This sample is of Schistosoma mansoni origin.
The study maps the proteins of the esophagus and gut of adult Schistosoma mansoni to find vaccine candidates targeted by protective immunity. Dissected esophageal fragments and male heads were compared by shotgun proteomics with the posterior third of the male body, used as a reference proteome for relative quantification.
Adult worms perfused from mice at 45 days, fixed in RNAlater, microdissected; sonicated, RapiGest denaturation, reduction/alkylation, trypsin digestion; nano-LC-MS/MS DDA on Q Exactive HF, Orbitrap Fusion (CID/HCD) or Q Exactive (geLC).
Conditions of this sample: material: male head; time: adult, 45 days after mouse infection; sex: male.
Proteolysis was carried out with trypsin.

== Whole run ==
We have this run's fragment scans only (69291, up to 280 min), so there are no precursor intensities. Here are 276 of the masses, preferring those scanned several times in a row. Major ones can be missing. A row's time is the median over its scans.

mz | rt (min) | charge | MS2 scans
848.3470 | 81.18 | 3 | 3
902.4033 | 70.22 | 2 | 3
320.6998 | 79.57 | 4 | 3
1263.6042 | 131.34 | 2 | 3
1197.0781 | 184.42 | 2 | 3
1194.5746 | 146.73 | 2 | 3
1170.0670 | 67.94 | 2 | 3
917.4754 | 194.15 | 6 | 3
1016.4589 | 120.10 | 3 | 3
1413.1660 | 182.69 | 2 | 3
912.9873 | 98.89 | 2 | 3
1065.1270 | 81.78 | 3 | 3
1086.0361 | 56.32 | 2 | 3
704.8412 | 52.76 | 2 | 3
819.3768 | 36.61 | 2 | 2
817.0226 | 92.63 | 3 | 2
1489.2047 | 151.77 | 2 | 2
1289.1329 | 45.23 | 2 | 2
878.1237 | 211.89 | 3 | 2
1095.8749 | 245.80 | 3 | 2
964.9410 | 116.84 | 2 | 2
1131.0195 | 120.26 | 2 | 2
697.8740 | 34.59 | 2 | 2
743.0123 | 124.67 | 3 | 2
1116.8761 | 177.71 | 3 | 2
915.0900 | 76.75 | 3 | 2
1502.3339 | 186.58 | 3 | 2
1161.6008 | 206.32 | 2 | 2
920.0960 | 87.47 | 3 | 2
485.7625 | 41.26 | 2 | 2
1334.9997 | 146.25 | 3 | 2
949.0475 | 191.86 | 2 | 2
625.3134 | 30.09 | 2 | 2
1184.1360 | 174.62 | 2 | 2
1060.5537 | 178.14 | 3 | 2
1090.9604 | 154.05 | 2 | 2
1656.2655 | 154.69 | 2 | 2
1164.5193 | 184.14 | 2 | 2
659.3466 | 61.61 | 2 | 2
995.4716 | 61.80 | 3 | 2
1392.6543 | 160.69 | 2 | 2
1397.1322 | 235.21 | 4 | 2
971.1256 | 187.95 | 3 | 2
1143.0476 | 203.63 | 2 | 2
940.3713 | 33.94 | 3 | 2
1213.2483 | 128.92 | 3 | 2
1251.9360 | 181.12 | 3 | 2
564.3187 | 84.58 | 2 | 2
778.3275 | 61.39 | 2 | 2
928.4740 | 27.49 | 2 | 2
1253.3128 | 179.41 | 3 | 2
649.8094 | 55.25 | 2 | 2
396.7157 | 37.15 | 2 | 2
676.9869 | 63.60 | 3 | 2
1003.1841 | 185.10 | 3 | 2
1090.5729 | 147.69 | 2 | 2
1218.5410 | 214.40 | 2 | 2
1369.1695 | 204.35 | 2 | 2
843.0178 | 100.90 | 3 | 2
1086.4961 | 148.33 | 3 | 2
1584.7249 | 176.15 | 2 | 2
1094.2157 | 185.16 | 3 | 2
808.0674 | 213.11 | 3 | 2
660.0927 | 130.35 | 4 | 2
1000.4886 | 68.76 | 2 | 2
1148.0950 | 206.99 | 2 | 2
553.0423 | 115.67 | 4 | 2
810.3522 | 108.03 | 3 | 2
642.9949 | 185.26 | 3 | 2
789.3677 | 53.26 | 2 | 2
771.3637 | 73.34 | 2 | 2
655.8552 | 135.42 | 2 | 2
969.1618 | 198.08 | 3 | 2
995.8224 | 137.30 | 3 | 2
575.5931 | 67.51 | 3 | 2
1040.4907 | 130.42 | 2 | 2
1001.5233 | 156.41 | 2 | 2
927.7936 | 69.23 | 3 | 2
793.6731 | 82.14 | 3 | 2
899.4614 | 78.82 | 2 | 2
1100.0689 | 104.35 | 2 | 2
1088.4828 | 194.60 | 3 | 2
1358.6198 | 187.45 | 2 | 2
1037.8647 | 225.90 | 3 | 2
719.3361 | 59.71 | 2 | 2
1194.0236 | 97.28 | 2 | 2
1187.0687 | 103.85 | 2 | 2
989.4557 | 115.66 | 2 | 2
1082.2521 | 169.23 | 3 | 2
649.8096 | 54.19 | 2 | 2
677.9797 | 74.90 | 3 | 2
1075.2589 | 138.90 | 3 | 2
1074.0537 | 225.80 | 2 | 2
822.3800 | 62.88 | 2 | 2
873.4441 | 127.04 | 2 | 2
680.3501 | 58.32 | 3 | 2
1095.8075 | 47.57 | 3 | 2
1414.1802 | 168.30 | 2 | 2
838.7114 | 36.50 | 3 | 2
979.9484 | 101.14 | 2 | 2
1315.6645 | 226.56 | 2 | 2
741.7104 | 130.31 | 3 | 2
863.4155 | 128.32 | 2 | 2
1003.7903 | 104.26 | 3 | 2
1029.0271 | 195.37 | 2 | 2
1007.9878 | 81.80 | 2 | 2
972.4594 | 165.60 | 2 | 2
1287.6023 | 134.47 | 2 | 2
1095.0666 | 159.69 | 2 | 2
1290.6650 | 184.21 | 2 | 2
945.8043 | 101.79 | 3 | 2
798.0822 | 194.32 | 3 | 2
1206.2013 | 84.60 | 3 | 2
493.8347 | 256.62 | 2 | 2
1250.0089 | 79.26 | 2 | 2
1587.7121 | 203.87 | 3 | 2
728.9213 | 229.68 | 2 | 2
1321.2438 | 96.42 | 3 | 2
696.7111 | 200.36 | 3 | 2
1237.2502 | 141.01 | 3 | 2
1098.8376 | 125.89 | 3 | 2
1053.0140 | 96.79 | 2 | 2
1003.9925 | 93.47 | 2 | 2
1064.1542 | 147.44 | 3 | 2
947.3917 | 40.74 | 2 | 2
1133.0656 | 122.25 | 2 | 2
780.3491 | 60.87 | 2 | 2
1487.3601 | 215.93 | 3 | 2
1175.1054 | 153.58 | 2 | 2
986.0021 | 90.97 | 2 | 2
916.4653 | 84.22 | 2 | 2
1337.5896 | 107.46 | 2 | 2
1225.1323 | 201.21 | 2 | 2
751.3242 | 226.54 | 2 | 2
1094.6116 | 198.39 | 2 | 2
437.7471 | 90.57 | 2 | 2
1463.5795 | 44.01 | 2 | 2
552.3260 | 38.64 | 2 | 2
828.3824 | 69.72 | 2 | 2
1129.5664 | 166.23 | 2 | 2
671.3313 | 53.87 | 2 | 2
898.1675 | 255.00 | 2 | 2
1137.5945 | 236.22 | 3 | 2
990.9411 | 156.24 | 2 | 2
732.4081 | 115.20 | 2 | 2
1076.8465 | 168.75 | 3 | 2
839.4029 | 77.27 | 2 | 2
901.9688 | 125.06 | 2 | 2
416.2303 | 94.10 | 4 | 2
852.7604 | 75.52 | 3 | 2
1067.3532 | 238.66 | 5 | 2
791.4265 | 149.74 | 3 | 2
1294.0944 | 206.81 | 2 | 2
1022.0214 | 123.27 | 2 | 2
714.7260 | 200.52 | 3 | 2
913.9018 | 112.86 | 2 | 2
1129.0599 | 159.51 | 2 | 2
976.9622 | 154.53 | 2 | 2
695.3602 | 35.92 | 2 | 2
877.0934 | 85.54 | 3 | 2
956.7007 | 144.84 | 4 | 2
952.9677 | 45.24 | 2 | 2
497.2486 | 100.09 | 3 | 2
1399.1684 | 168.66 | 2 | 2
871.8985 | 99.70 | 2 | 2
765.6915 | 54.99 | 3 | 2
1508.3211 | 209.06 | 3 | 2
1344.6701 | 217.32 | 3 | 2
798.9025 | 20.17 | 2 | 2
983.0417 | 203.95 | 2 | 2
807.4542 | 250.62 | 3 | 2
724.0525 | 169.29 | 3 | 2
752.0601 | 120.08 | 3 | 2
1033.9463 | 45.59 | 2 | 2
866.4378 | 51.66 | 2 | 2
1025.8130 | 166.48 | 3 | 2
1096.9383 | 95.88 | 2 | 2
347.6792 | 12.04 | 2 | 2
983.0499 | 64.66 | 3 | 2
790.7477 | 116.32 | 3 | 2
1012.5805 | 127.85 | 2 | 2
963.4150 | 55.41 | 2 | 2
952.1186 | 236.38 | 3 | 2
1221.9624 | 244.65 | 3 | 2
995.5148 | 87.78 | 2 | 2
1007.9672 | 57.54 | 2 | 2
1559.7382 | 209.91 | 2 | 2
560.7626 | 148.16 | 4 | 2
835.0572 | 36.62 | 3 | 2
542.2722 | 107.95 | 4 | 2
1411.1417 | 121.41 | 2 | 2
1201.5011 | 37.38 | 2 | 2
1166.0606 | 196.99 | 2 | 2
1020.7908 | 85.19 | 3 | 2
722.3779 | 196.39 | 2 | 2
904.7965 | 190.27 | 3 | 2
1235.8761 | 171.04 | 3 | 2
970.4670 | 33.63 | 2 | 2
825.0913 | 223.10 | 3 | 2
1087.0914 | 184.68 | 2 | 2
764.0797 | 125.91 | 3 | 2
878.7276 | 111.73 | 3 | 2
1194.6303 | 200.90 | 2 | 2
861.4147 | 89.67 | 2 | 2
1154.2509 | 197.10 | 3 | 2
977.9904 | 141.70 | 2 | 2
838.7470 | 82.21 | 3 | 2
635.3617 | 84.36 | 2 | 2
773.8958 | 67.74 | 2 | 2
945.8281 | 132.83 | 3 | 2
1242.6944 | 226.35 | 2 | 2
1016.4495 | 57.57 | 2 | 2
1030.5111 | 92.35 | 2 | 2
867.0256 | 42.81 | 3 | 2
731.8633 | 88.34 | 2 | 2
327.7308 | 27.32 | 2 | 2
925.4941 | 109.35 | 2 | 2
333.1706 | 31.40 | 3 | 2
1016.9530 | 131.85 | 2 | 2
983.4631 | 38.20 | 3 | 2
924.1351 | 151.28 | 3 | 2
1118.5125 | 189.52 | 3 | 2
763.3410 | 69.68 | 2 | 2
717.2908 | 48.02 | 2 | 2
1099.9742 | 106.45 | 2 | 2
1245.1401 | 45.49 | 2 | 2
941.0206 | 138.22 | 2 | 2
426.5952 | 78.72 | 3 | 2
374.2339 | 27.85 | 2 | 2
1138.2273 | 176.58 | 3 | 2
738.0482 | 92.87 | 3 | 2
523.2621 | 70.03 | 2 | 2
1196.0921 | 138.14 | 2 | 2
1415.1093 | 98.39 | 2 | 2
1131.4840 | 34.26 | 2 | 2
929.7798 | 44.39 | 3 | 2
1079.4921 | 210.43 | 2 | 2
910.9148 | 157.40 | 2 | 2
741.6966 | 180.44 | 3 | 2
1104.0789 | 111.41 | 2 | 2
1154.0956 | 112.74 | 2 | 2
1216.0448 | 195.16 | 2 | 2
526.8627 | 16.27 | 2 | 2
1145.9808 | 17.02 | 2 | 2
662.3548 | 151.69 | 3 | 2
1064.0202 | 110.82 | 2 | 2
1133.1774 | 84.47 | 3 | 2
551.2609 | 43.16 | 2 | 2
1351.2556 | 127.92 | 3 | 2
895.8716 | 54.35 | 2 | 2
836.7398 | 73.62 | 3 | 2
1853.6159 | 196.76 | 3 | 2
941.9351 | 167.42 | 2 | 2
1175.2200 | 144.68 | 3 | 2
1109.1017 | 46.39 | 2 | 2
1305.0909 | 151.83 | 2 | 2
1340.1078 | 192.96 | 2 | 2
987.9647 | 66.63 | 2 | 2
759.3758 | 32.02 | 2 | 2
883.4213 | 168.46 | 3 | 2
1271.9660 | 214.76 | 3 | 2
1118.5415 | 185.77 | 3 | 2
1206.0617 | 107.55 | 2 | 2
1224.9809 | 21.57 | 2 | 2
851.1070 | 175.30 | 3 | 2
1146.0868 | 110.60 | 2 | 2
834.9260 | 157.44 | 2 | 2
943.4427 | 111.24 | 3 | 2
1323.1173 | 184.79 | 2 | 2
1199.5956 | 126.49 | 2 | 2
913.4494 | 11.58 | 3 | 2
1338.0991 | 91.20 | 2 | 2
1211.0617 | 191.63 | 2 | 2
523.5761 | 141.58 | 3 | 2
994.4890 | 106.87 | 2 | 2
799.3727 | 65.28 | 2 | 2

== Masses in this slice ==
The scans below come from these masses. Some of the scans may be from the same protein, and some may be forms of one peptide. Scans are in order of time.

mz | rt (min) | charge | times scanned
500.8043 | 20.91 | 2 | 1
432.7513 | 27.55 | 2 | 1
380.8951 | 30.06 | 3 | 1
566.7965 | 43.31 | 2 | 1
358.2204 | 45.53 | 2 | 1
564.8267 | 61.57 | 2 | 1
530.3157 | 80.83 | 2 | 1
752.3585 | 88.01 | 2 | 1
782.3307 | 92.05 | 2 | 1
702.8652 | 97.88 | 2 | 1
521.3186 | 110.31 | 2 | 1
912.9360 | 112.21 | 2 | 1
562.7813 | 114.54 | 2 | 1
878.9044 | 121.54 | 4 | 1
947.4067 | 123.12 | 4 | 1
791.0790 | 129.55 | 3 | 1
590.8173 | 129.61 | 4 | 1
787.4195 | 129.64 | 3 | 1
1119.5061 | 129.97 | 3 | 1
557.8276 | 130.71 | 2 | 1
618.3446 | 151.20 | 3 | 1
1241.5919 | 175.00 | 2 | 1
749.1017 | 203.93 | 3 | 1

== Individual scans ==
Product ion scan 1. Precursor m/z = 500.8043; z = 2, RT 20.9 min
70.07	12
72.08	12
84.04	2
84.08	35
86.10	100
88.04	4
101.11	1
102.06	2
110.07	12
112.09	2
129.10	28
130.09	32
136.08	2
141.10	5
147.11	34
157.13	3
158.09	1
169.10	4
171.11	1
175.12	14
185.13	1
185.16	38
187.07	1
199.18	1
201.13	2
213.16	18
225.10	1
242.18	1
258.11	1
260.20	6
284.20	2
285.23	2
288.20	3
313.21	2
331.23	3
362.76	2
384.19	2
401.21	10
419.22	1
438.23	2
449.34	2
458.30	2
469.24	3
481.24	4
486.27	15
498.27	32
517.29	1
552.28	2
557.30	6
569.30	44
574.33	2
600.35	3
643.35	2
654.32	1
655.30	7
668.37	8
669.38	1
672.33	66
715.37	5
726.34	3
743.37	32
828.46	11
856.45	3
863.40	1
Peak assignments:
- 147.11: y1
- 260.20: y2
- 458.30: y4
- 242.18: b2
- 129.10: y1-H2O
- 130.09: y1-NH3
- 101.11: a1
- 70.07: Imm-P
- 84.04: Imm-E-H2O
- 84.08: Imm-K-NH3
- 86.10: Imm-L/I
- 102.06: Imm-E
Assignment: KLETAPTIK (prob. 0.60)
Protein: Ig-like domain-containing protein (A0A5K4FAN4), if the peptide is right
Apparently also in the isolation window: RLTDADAIK, charge 2, m/z 501.78; its peaks: y3 331.23, b4 486.27, y5 517.29, b5 557.30, b6 672.33, b7 743.37, b8 856.45

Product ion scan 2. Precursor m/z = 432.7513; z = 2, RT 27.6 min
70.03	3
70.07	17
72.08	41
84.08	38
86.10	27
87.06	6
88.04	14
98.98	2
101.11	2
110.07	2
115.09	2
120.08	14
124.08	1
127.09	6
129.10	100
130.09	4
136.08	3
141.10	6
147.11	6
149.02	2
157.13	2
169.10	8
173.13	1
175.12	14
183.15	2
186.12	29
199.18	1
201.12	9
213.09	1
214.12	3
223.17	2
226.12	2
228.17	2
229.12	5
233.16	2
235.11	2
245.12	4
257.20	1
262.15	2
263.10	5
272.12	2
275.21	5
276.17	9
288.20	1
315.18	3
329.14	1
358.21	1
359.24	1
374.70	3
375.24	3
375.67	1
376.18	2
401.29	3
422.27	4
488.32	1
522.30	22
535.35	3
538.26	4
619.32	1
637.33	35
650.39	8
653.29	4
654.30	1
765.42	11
Peak assignments:
- 175.12: y1
- 262.15: y2
- 375.24: y3
- 522.30: y4
- 637.33: y5
- 765.42: y6
- 228.17: b2
- 245.12: y2-NH3
- 358.21: y3-NH3
- 619.32: y5-H2O
- 374.70: y6-NH3^2+
- 72.08: Imm-V
- 84.08: Imm-K-NH3
- 86.10: Imm-L/I
- 88.04: Imm-D
- 101.11: Imm-K
- 120.08: Imm-F
Assignment: VKDFLSR (prob. 0.90)

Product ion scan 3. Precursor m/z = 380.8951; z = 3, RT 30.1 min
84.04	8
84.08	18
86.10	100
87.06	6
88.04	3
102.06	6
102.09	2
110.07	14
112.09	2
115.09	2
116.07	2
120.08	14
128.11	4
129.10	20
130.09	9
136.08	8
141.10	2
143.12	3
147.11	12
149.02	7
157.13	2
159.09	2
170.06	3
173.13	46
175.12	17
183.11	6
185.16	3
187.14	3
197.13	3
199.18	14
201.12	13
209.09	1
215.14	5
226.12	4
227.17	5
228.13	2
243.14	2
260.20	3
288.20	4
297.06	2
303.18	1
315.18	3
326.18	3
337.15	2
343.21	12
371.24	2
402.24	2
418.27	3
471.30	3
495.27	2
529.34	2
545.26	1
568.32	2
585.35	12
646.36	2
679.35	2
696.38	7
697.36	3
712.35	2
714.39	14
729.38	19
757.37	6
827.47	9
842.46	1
Peak assignments:
- 175.12: y1
- 343.21: y3
- 471.30: y4
- 585.35: y5
- 714.39: y6
- 827.47: y7
- 201.12: b2
- 326.18: y3-NH3
- 568.32: y5-NH3
- 696.38: y6-H2O
- 697.36: y6-NH3
- 183.11: b2-H2O
- 173.13: a2
- 199.18: internal IL-CO
- 215.14: internal LE-CO
- 227.17: internal IL
- 243.14: internal LE
- 84.04: Imm-E-H2O
- 84.08: Imm-K-NH3
- 86.10: Imm-L/I
- 87.06: Imm-N
- 102.06: Imm-E
- 112.09: Imm-R-NH3
Assignment: SILLENKPAR (prob. 0.99)
Protein: Ig-like domain-containing protein (A0A5K4FAN4)

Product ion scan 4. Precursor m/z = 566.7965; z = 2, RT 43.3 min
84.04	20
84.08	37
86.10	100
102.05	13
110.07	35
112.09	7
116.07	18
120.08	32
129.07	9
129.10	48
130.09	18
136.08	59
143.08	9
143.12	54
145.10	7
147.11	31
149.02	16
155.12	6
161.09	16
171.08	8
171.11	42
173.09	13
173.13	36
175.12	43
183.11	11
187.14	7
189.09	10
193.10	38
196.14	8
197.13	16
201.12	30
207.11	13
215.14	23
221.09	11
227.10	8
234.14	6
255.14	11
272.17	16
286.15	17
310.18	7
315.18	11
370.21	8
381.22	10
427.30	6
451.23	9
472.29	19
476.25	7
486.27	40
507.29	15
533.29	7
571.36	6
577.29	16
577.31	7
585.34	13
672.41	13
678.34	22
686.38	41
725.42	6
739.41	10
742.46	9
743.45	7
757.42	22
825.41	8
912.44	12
Peak assignments:
- 147.11: y1
- 234.14: y2
- 742.46: y7
- 189.09: b2
- 129.10: y1-H2O
- 130.09: y1-NH3
- 725.42: y7-NH3
- 171.08: b2-H2O
- 161.09: a2
- 84.04: Imm-Q-NH3
- 84.08: Imm-K-NH3
- 86.10: Imm-L/I
Assignment: TSDSPQGLLSK (prob. 0.90)
Protein: GDT1 family protein (G4VJD3)
Apparently also in the isolation window: GYSFTTTAER, charge 2, m/z 566.77; its peaks: y1 175.12, b2 221.09, y4 476.25, y5 577.29, y6 678.34, y7 825.41, y8 912.44

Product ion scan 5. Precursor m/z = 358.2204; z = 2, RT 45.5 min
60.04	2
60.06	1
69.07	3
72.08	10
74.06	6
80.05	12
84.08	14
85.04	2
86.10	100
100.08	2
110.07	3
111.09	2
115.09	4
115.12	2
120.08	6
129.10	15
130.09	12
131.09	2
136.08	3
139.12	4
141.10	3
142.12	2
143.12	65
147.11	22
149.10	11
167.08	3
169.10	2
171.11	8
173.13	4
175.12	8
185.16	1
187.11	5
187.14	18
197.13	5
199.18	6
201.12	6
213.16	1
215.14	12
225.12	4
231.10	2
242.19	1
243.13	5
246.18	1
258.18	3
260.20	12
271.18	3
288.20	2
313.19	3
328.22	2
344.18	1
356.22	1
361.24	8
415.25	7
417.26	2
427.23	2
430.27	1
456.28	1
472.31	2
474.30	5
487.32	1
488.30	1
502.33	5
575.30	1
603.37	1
Peak assignments: none
Assignment: unknown

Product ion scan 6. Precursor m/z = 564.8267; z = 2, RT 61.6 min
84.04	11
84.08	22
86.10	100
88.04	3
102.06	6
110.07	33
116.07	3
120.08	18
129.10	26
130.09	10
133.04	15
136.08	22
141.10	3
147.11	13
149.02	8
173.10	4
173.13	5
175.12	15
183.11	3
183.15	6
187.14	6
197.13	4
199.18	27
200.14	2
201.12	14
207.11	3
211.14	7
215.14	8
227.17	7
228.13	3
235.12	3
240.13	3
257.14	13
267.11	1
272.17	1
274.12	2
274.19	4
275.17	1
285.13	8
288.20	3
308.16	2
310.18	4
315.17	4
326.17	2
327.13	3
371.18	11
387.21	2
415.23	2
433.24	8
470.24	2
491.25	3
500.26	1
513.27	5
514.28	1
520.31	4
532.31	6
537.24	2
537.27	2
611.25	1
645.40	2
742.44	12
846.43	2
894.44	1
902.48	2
Peak assignments:
- 147.11: y1
- 275.17: y2
- 433.24: y4
- 532.31: y5
- 742.44: y7
- 902.48: y8
- 227.17: b2
- 387.21: b3
- 129.10: y1-H2O
- 130.09: y1-NH3
- 415.23: y4-H2O
- 199.18: a2
- 371.18: internal IC[+57.0215]P
- 470.24: internal C[+57.0215]PLV
- 84.04: Imm-Q-NH3
- 84.08: Imm-K-NH3
- 86.10: Imm-L/I
- 133.04: Imm-C(cam)
Assignment: LIC[+57.0215]PLVGTQK (prob. 0.99)
Protein: Ig-like domain-containing protein (A0A5K4FAN4)

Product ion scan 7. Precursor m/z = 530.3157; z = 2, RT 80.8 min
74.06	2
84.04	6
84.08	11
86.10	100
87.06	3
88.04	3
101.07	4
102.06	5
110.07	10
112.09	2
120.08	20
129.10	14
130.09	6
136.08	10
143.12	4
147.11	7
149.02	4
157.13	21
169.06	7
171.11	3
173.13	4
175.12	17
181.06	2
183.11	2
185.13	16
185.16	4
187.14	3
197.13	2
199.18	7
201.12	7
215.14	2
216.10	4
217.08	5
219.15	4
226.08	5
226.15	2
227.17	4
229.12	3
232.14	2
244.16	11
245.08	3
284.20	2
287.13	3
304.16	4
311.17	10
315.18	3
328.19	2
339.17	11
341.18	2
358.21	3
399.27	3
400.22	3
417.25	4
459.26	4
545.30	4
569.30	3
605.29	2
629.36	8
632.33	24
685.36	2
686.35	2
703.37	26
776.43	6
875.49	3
Peak assignments:
- 147.11: y1
- 244.16: y2
- 358.21: y3
- 459.26: y4
- 629.36: y6
- 776.43: y7
- 875.49: y8
- 185.13: b2
- 284.20: b3
- 129.10: y1-H2O
- 130.09: y1-NH3
- 226.15: y2-H2O
- 341.18: y3-NH3
- 157.13: a2
- 143.12: internal GI-CO
- 171.11: internal GI
- 187.14: internal IT-CO
- 197.13: internal IT-H2O
- 215.14: internal IT
- 216.10: internal TN
- 74.06: Imm-T
- 84.08: Imm-K-NH3
- 86.10: Imm-L/I
- 87.06: Imm-N
- 120.08: Imm-F
Assignment: AIVFGITNPK (prob. 0.99)
Protein: Ig-like domain-containing protein (A0A5K4FAN4)

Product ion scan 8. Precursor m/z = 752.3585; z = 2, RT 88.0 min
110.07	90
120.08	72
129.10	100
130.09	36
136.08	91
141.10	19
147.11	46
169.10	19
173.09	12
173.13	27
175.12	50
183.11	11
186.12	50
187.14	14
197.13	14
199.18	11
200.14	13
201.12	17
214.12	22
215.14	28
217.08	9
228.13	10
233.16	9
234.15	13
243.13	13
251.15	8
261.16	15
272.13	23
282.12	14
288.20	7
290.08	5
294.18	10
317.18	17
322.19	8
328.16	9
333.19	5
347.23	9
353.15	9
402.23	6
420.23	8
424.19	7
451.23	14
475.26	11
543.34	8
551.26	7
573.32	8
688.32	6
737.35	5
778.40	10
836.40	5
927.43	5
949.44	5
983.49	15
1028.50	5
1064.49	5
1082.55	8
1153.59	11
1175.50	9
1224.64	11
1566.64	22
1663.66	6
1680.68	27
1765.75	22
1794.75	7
Peak assignments:
- 147.11: y1
- 333.19: y2
- 420.23: y3
- 551.26: y4
- 688.32: y5
- 949.44: y7
- 214.12: b2
- 328.16: b3
- 129.10: y1-H2O
- 130.09: y1-NH3
- 186.12: a2
- 110.07: Imm-H
- 120.08: Imm-F
Assignment: NVNVQNFHMSWK (prob. 0.99)
Protein: Putative alpha-actinin (A0A3Q0KE94)

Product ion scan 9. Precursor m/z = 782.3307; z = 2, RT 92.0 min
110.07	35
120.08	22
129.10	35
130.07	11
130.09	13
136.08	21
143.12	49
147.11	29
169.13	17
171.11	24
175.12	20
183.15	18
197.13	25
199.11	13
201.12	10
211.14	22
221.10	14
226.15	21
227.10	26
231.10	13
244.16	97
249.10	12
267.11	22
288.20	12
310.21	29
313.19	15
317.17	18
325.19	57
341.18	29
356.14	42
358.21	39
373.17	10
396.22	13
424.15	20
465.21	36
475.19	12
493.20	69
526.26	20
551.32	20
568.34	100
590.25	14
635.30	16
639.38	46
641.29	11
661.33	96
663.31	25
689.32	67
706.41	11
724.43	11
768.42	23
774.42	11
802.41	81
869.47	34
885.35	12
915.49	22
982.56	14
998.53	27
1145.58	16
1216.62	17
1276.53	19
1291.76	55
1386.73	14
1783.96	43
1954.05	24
Peak assignments:
- 175.12: y1
- 526.26: y4
- 641.29: y5
- 1276.53: y10
- 136.08: Imm-Y
Assignment: WTYEVEDDYTSR (prob. 0.90)
Protein: Ig-like domain-containing protein (A0A5K4FAN4)

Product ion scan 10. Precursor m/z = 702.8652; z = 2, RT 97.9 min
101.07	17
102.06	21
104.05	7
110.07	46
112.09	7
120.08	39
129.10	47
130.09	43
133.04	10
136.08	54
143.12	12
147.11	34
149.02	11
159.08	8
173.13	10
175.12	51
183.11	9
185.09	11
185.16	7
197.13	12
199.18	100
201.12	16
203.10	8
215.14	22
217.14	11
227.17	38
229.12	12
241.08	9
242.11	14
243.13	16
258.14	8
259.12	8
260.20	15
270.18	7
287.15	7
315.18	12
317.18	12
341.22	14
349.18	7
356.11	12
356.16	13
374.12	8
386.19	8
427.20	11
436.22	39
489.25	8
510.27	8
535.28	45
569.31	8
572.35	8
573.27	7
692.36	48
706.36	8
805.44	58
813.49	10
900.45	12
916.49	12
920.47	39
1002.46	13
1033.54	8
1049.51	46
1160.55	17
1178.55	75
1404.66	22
Peak assignments:
- 175.12: y1
- 1178.55: y9
- 227.17: b2
- 341.22: b3
- 805.44: b7
- 920.47: b8
- 1160.55: y9-H2O
- 199.18: a2
- 112.09: Imm-R-NH3
- 120.08: Imm-F
- 136.08: Imm-Y
Assignment: LLNTYISDYFR (prob. 0.90)
Protein: Dynein axonemal heavy chain 2 (A0A3Q0KTZ4)

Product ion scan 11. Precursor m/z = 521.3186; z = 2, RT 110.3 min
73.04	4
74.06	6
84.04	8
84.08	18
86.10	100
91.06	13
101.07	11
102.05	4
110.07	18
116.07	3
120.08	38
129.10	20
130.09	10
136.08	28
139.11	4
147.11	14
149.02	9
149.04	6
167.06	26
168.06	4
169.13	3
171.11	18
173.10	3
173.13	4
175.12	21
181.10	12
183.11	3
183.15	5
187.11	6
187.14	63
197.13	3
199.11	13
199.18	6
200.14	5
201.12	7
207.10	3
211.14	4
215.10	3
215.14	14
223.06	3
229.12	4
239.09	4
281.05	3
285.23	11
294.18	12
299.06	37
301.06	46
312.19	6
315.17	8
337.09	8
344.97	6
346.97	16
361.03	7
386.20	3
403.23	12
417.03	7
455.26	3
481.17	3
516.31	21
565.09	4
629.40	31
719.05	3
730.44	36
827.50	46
Peak assignments:
- 175.12: y1
- 403.23: y3
- 730.44: y6
- 827.50: y7
- 215.14: b2
- 312.19: b3
- 386.20: y3-NH3
- 197.13: b2-H2O
- 294.18: b3-H2O
- 74.06: a1
- 187.14: a2
- 86.10: Imm-L/I
Assignment: TLPLITDLR (prob. 0.95)
Protein: Dynein axonemal heavy chain 2 (A0A3Q0KTZ4)

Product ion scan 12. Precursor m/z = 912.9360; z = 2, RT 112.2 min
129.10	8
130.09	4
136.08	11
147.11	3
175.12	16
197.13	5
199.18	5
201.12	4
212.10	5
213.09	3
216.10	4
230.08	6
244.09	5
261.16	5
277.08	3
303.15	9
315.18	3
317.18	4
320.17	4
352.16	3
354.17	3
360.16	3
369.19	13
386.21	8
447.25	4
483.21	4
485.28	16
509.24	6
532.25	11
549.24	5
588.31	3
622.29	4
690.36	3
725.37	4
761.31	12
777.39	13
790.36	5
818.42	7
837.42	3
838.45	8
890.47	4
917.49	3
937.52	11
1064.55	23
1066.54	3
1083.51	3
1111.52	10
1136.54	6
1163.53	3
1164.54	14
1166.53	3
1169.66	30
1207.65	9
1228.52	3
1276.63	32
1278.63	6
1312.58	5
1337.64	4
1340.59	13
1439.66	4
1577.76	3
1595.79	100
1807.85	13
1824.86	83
Peak assignments:
- 175.12: y1
- 386.21: y3
- 485.28: y4
- 818.42: y7
- 917.49: y8
- 1064.55: y9
- 1276.63: y11
- 1595.79: y13
- 230.08: b2
- 549.24: b4
- 761.31: b6
- 1340.59: b11
- 1439.66: b12
- 369.19: y3-NH3
- 1824.86: precursor
- 197.13: internal VP
- 212.10: internal PN
- 213.09: internal PD
- 320.17: internal YR
- 360.16: internal PDF
- 532.25: internal DYRP
- 136.08: Imm-Y
Assignment: NDYRPDFVGFEVPNR (prob. 0.99)
Protein: Hypoxanthine phosphoribosyltransferase (A0A3Q0KJY0)
Apparently also in the isolation window: IIDQFGNVVLHNAVER, charge 2, m/z 912.49; its peaks: y5 588.31, y6 725.37, y7 838.45, y8 937.52, y11 1207.65

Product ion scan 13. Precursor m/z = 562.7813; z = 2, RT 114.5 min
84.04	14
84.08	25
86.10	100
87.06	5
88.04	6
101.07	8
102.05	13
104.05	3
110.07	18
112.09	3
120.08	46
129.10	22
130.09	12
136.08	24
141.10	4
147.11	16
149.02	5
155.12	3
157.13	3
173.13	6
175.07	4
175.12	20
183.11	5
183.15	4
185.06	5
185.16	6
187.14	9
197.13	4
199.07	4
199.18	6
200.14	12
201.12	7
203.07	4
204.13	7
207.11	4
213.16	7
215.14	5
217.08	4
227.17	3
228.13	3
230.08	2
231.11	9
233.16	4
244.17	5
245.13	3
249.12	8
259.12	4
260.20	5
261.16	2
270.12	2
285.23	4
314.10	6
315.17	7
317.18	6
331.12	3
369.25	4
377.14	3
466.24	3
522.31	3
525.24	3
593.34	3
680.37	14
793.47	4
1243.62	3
Peak assignments:
- 175.12: y1
- 522.31: y4
- 593.34: y5
- 680.37: y6
- 793.47: y7
- 203.07: b2
- 245.13: y2-NH3
- 185.06: b2-H2O
- 314.10: b3-H2O
- 88.04: a1
- 175.07: a2
- 84.04: Imm-E-H2O
- 86.10: Imm-L/I
- 102.05: Imm-E
- 112.09: Imm-R-NH3
- 120.08: Imm-F
Assignment: DSELSAFLSR (prob. 0.99)
Protein: Large ribosomal subunit protein mL44 (A0A3Q0KMY2)

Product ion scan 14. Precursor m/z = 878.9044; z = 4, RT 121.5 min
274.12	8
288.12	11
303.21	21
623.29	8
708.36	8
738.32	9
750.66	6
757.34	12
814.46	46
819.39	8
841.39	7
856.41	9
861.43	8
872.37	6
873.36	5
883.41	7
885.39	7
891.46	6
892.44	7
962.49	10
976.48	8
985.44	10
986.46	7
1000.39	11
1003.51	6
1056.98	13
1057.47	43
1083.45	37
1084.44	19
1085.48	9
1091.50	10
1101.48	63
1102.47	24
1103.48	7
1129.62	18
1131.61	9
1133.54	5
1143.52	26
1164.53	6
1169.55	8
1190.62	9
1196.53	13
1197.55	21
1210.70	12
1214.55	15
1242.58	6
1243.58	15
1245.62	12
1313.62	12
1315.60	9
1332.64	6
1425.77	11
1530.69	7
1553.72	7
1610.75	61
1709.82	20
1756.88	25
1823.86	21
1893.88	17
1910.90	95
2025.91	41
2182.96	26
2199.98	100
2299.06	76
Peak assignments:
- 303.21: y2
- 708.36: y5
- 1553.72: y12
- 1610.75: y13
- 1709.82: y14
- 1823.86: y15
- 1910.90: y16
- 2025.91: y17
- 1056.98: y18^2+
- 2199.98: y19
- 2299.06: y20
- 623.29: b6
- 738.32: b7
- 885.39: b8
- 1214.55: b11
- 1313.62: b12
- 819.39: y6-H2O
- 976.48: y7-NH3
- 1893.88: y16-NH3
- 2182.96: y19-NH3
- 1091.50: y19-H2O^2+
- 1083.45: b10-H2O
- 1084.44: b10-NH3
- 1196.53: b11-H2O
- 288.12: internal GTE
Assignment: ANNSVHDFDTIVSSDSNVGGTESWREEFEKR (prob. 0.99)
Protein: Clathrin light chain (G4VKR5)

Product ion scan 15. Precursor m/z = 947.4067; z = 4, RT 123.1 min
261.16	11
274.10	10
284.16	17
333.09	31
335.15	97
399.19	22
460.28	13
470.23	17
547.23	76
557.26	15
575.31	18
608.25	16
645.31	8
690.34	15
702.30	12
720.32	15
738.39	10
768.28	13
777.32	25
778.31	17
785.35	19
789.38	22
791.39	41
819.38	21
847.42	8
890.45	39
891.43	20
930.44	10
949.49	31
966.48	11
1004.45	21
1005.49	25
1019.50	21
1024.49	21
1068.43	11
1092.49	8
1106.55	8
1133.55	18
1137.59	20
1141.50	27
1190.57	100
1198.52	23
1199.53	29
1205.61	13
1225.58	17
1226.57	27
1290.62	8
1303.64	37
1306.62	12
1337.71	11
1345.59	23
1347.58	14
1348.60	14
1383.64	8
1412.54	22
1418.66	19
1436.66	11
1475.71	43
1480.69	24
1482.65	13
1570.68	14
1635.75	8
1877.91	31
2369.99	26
Peak assignments:
- 335.15: y2
- 547.23: y4
- 777.32: y6
- 1004.45: y8
- 1141.50: y9
- 1198.52: y10
- 1345.59: y11
- 1482.65: y12
- 785.35: y13^2+
- 1347.58: y23^2+
- 274.10: b3
- 470.23: b5
- 557.26: b6
- 1092.49: b11
- 2369.99: y21-CH4SO
- 1635.75: b16-NH3
- 284.16: internal PVS
- 399.19: internal PVSD
Assignment: SGEPVSDASYVFLN[+0.9840]GQSTM[+15.9949]NDSHFGHNLTEPDC[+57.0215]R via the M+1 peak (prob. 0.75); or SGEPVSDASYVFLNGQSTM[+15.9949]N[+0.9840]DSHFGHNLTEPDC[+57.0215]R via the M+1 peak (prob. 0.10)
Protein: Clathrin light chain (G4VKR5)

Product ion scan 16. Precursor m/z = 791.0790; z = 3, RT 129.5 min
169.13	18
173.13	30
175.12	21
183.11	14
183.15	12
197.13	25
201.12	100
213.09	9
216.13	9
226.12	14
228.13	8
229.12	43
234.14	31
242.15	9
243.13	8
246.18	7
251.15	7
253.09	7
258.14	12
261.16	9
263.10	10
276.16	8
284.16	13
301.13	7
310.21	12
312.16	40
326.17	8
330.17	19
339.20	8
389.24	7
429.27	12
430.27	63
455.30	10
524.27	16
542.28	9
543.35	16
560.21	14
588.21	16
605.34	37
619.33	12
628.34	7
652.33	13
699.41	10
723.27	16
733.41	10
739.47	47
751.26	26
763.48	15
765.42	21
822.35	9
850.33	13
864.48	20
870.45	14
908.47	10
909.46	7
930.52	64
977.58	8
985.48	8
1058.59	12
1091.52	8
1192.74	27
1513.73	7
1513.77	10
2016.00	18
Peak assignments:
- 276.16: y2
- 389.24: y3
- 619.33: y5
- 930.52: y8
- 1058.59: y9
- 2016.00: y17
- 228.13: b2
- 455.30: b4
- 258.14: y2-H2O
- 339.20: b3-NH3
- 284.16: b5-NH3^2+
Assignment: LNKVEEDLEGWKPTITELEK (prob. 0.90)
Protein: Putative alpha-actinin (A0A3Q0KE94)
Apparently also in the isolation window: DLTVGYDDHYPDLKPVLPVSK, charge 3, m/z 791.08; its peaks: b2 229.12, y2 234.14, b3 330.17, y4 430.27, y5 543.35, y7 739.47

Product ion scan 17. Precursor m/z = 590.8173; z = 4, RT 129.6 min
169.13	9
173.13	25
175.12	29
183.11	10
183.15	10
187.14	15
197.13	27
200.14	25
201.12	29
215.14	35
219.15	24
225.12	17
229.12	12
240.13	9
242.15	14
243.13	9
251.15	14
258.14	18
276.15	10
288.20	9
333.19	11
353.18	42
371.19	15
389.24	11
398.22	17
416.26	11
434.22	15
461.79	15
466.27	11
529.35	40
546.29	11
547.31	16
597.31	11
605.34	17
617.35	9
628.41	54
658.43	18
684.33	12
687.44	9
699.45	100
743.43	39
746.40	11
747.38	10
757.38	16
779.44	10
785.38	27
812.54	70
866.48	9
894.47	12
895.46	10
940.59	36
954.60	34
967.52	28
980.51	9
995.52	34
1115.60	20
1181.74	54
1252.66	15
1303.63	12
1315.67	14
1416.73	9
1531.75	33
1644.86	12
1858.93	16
Peak assignments:
- 276.15: y2
- 389.24: y3
- 617.35: y5
- 1115.60: y10
- 1252.66: y11
- 215.14: b2
- 785.38: b7
- 995.52: b9
- 1416.73: b13
- 1644.86: b15
- 258.14: y2-H2O
- 779.44: y14-H2O^2+
- 197.13: b2-H2O
- 546.29: b10-NH3^2+
- 187.14: a2
- 757.38: a7
- 967.52: a9
Assignment: LTDDRPSIPLHGNLDVLDLEK (prob. 0.99)
Protein: Large ribosomal subunit protein mL44 (A0A3Q0KMY2)

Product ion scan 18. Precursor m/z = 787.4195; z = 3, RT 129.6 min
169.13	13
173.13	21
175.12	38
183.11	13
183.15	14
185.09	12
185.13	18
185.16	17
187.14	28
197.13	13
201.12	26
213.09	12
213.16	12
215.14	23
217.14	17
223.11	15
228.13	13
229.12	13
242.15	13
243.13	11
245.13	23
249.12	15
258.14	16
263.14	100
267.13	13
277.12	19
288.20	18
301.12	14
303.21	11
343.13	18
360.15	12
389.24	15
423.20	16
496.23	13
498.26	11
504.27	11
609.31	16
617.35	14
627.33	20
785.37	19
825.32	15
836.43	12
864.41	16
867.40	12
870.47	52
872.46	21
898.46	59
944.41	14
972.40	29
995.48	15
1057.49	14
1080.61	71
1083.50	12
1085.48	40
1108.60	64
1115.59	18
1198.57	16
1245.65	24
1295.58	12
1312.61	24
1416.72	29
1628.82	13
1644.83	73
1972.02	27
The same neutral mass as scan 17, in a different charge state and at about the same time. The peaks in common include scan 17's b2, b7, b13, b15, y3, y5 and y10.
Peak assignments:
- 389.24: y3
- 504.27: y4
- 617.35: y5
- 1115.59: y10
- 215.14: b2
- 785.37: b7
- 898.46: b8
- 498.26: b9^2+
- 1108.60: b10
- 1245.65: b11
- 1416.72: b13
- 1644.83: b15
- 872.46: b16^2+
- 1972.02: b18
- 258.14: y2-H2O
- 197.13: b2-H2O
- 187.14: a2
- 870.47: a8
- 1080.61: a10
Assignment: LTDDRPSIPLHGNLDVLDLEK (prob. 0.99)
Protein: Large ribosomal subunit protein mL44 (A0A3Q0KMY2)

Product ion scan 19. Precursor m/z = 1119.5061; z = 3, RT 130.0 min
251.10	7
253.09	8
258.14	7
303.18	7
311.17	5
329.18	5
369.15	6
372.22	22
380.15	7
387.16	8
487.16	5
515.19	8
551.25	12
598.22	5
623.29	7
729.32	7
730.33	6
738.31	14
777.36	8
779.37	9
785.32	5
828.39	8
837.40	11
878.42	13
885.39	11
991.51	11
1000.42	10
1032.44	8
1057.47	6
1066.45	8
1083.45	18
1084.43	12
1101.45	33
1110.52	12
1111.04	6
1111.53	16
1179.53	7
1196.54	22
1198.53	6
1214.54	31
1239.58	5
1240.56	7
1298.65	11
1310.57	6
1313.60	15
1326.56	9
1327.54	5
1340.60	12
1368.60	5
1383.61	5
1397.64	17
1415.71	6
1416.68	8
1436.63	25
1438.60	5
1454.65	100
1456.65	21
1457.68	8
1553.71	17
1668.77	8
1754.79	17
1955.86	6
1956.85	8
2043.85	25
Compared with scan 14, the neutral mass is about 156.09 Da lighter. The peaks in common include scan 14's b6, b7, b8, b11 and b12. Shifted by that mass: that scan's y12 to 1397.64 (y11 here), y13 to 1454.65 (y12 here), y14 to 1553.71 (y13 here), y16 to 1754.79 (y15 here), y19 to 2043.85 (y18 here).
Peak assignments:
- 837.40: y6
- 1110.52: y8
- 1239.58: y9
- 1340.60: y10
- 1397.64: y11
- 1454.65: y12
- 1553.71: y13
- 777.36: y13^2+
- 1754.79: y15
- 1956.85: y17
- 2043.85: y18
- 387.16: b4
- 623.29: b6
- 738.31: b7
- 885.39: b8
- 1000.42: b9
- 1101.45: b10
- 1214.54: b11
- 1313.60: b12
- 258.14: y2-H2O
- 1436.63: y12-H2O
- 369.15: b4-H2O
- 1083.45: b10-H2O
- 1084.43: b10-NH3
- 1196.54: b11-H2O
- 1383.61: b13-NH3
- 253.09: internal HD
- 515.19: internal HDFD
Assignment: ANNSVHDFDTIVSSDSNVGGTESWREEFEK (prob. 0.99)
Protein: Clathrin light chain (G4VKR5)

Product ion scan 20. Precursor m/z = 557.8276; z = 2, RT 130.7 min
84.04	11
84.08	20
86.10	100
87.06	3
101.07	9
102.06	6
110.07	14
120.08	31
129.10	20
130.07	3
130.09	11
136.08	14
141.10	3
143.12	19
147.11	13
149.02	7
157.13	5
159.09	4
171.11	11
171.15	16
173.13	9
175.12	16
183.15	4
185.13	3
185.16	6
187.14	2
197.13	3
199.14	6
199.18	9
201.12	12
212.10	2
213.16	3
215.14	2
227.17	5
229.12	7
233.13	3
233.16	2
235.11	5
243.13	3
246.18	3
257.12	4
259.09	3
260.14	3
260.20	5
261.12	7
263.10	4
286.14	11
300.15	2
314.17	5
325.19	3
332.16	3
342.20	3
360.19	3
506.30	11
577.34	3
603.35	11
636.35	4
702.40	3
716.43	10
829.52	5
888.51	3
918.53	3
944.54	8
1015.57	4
Peak assignments:
- 175.12: y1
- 603.35: y5
- 716.43: y6
- 829.52: y7
- 944.54: y8
- 1015.57: y9
- 171.11: b2
- 286.14: b3
- 143.12: a2
- 300.15: internal ADL
- 342.20: internal DLI
- 84.04: Imm-E-H2O
- 86.10: Imm-L/I
- 102.06: Imm-E
Assignment: VADLISELVR (prob. 0.99)
Protein: Putative importin-beta 3 (A0A3Q0KE26)

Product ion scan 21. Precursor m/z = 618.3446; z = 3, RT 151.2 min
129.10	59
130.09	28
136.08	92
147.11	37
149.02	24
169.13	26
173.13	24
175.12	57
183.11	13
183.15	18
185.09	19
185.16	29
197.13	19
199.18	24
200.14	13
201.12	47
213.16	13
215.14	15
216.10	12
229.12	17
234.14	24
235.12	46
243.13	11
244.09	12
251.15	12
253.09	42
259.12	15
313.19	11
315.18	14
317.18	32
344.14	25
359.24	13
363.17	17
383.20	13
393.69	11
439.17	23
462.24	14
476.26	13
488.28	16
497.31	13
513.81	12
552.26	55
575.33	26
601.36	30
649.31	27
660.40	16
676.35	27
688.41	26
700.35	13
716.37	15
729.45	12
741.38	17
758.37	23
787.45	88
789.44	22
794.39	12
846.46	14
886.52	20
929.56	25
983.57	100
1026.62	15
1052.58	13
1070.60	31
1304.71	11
Peak assignments:
- 147.11: y1
- 234.14: y2
- 676.35: y6
- 789.44: y7
- 197.13: b2
- 462.24: b4
- 575.33: b5
- 688.41: b6
- 129.10: y1-H2O
- 130.09: y1-NH3
- 215.14: y4-NH3^2+
- 169.13: a2
- 344.14: internal LDD
- 476.26: internal PQHI
- 136.08: Imm-Y
Assignment: VPQHILVNYLDDLVSK (prob. 0.99)
Protein: Putative importin-beta 3 (A0A3Q0KE26)
Apparently also in the isolation window: HDWLPHSPVWLEALR, charge 3, m/z 619.33; its peaks: y1 175.12, b2 253.09, y3 359.24, b3 439.17, y4 488.28, b4 552.26, y5 601.36, b5 649.31, y6 787.45, y7 886.52, y8 983.57, y9 1070.60, y11 1304.71

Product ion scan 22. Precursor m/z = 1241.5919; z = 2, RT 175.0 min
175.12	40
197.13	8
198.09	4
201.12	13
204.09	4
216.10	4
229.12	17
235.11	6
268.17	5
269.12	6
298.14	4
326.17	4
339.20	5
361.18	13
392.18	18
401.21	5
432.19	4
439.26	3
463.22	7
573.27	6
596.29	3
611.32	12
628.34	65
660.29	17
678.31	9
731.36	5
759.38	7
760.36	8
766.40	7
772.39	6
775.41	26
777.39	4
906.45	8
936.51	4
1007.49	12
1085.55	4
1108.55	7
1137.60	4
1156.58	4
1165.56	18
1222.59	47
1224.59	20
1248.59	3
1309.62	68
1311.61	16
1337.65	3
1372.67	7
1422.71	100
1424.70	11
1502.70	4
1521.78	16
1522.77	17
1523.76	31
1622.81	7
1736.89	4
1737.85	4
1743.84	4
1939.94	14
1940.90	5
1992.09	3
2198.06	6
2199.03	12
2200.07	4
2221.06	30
Peak assignments: none
Assignment: no peptide assigned

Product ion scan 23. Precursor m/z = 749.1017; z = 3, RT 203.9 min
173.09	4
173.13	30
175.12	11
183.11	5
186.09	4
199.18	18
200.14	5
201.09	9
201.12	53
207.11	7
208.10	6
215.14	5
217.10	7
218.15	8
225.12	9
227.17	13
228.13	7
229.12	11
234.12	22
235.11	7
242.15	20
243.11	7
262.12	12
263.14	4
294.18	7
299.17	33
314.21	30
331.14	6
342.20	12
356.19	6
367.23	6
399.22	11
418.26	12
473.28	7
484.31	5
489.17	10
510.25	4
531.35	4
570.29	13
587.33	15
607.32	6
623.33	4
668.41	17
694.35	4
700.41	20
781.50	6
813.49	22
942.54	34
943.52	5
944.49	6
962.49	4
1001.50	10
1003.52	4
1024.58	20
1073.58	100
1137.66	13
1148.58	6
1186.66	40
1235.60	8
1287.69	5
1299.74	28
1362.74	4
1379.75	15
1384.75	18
Peak assignments:
- 218.15: y2
- 418.26: y4
- 531.35: y5
- 668.41: y6
- 781.50: y7
- 1024.58: y9
- 1137.66: y10
- 1379.75: y12
- 242.15: b2
- 299.17: b3
- 200.14: y2-H2O
- 201.12: y2-NH3
- 314.21: y3-NH3
- 1362.74: y12-NH3
- 225.12: b2-NH3
- 623.33: b6-NH3
- 342.20: internal ILD
- 356.19: internal LNQ
- 399.22: internal GILD
Assignment: IQGILDLLNQIDQLHLSIAK (prob. 0.99)
Protein: Putative alpha-actinin (A0A3Q0KE94)

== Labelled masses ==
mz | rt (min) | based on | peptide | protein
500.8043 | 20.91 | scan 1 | KLETAPTIK (uncertain) | Ig-like domain-containing protein (A0A5K4FAN4), if the peptide is right
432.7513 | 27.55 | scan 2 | VKDFLSR | -
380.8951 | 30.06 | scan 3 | SILLENKPAR | Ig-like domain-containing protein (A0A5K4FAN4)
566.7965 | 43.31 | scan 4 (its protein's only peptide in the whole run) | TSDSPQGLLSK | GDT1 family protein (G4VJD3) (rests on one peptide)
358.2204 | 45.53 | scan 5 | unknown | -
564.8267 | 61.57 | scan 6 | LIC[+57.0215]PLVGTQK | Ig-like domain-containing protein (A0A5K4FAN4)
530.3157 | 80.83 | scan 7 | AIVFGITNPK | Ig-like domain-containing protein (A0A5K4FAN4)
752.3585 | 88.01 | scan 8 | NVNVQNFHMSWK | Putative alpha-actinin (A0A3Q0KE94)
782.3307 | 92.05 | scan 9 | WTYEVEDDYTSR | Ig-like domain-containing protein (A0A5K4FAN4)
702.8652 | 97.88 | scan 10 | LLNTYISDYFR | Dynein axonemal heavy chain 2 (A0A3Q0KTZ4)
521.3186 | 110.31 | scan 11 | TLPLITDLR | Dynein axonemal heavy chain 2 (A0A3Q0KTZ4)
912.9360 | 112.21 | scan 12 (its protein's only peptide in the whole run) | NDYRPDFVGFEVPNR | Hypoxanthine phosphoribosyltransferase (A0A3Q0KJY0) (rests on one peptide)
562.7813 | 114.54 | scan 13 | DSELSAFLSR | Large ribosomal subunit protein mL44 (A0A3Q0KMY2)
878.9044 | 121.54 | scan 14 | ANNSVHDFDTIVSSDSNVGGTESWREEFEKR | Clathrin light chain (G4VKR5)
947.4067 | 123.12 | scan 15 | SGEPVSDASYVFLN[+0.9840]GQSTM[+15.9949]NDSHFGHNLTEPDC[+57.0215]R via the M+1 peak (uncertain) | Clathrin light chain (G4VKR5)
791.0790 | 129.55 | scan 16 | LNKVEEDLEGWKPTITELEK | Putative alpha-actinin (A0A3Q0KE94)
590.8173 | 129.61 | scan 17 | LTDDRPSIPLHGNLDVLDLEK | Large ribosomal subunit protein mL44 (A0A3Q0KMY2)
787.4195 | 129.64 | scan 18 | LTDDRPSIPLHGNLDVLDLEK | Large ribosomal subunit protein mL44 (A0A3Q0KMY2)
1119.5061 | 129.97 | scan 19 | ANNSVHDFDTIVSSDSNVGGTESWREEFEK | Clathrin light chain (G4VKR5)
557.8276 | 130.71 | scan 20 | VADLISELVR | Putative importin-beta 3 (A0A3Q0KE26)
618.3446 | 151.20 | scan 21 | VPQHILVNYLDDLVSK | Putative importin-beta 3 (A0A3Q0KE26)
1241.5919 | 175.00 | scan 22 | unknown | -
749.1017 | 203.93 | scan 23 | IQGILDLLNQIDQLHLSIAK | Putative alpha-actinin (A0A3Q0KE94)

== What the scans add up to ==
- Scans 3, 6, 7 and 9: 4 peptides of Ig-like domain-containing protein (A0A5K4FAN4). These scans cover residues 59-70, 194-203, 363-372 and 785-794 of its 1092 residues. Scan 1 may belong here too.
- Scans 8, 16 and 23: 3 peptides of Putative alpha-actinin (A0A3Q0KE94). These scans cover residues 168-179, 502-521 and 677-696 of its 899 residues.
- Scans 10 and 11: 2 peptides of Dynein axonemal heavy chain 2 (A0A3Q0KTZ4). These scans cover residues 1373-1381 and 4133-4143 of its 4501 residues.
- Scans 13, 17 and 18: 2 peptides of Large ribosomal subunit protein mL44 (A0A3Q0KMY2). These scans cover residues 55-64 and 297-317 of its 340 residues.
- Scans 14, 15 and 19: 3 peptides of Clathrin light chain (G4VKR5). These scans cover residues 45-109 of its 210 residues.
- Scans 20 and 21: 2 peptides of Putative importin-beta 3 (A0A3Q0KE26). These scans cover residues 105-114 and 470-485 of its 1127 residues.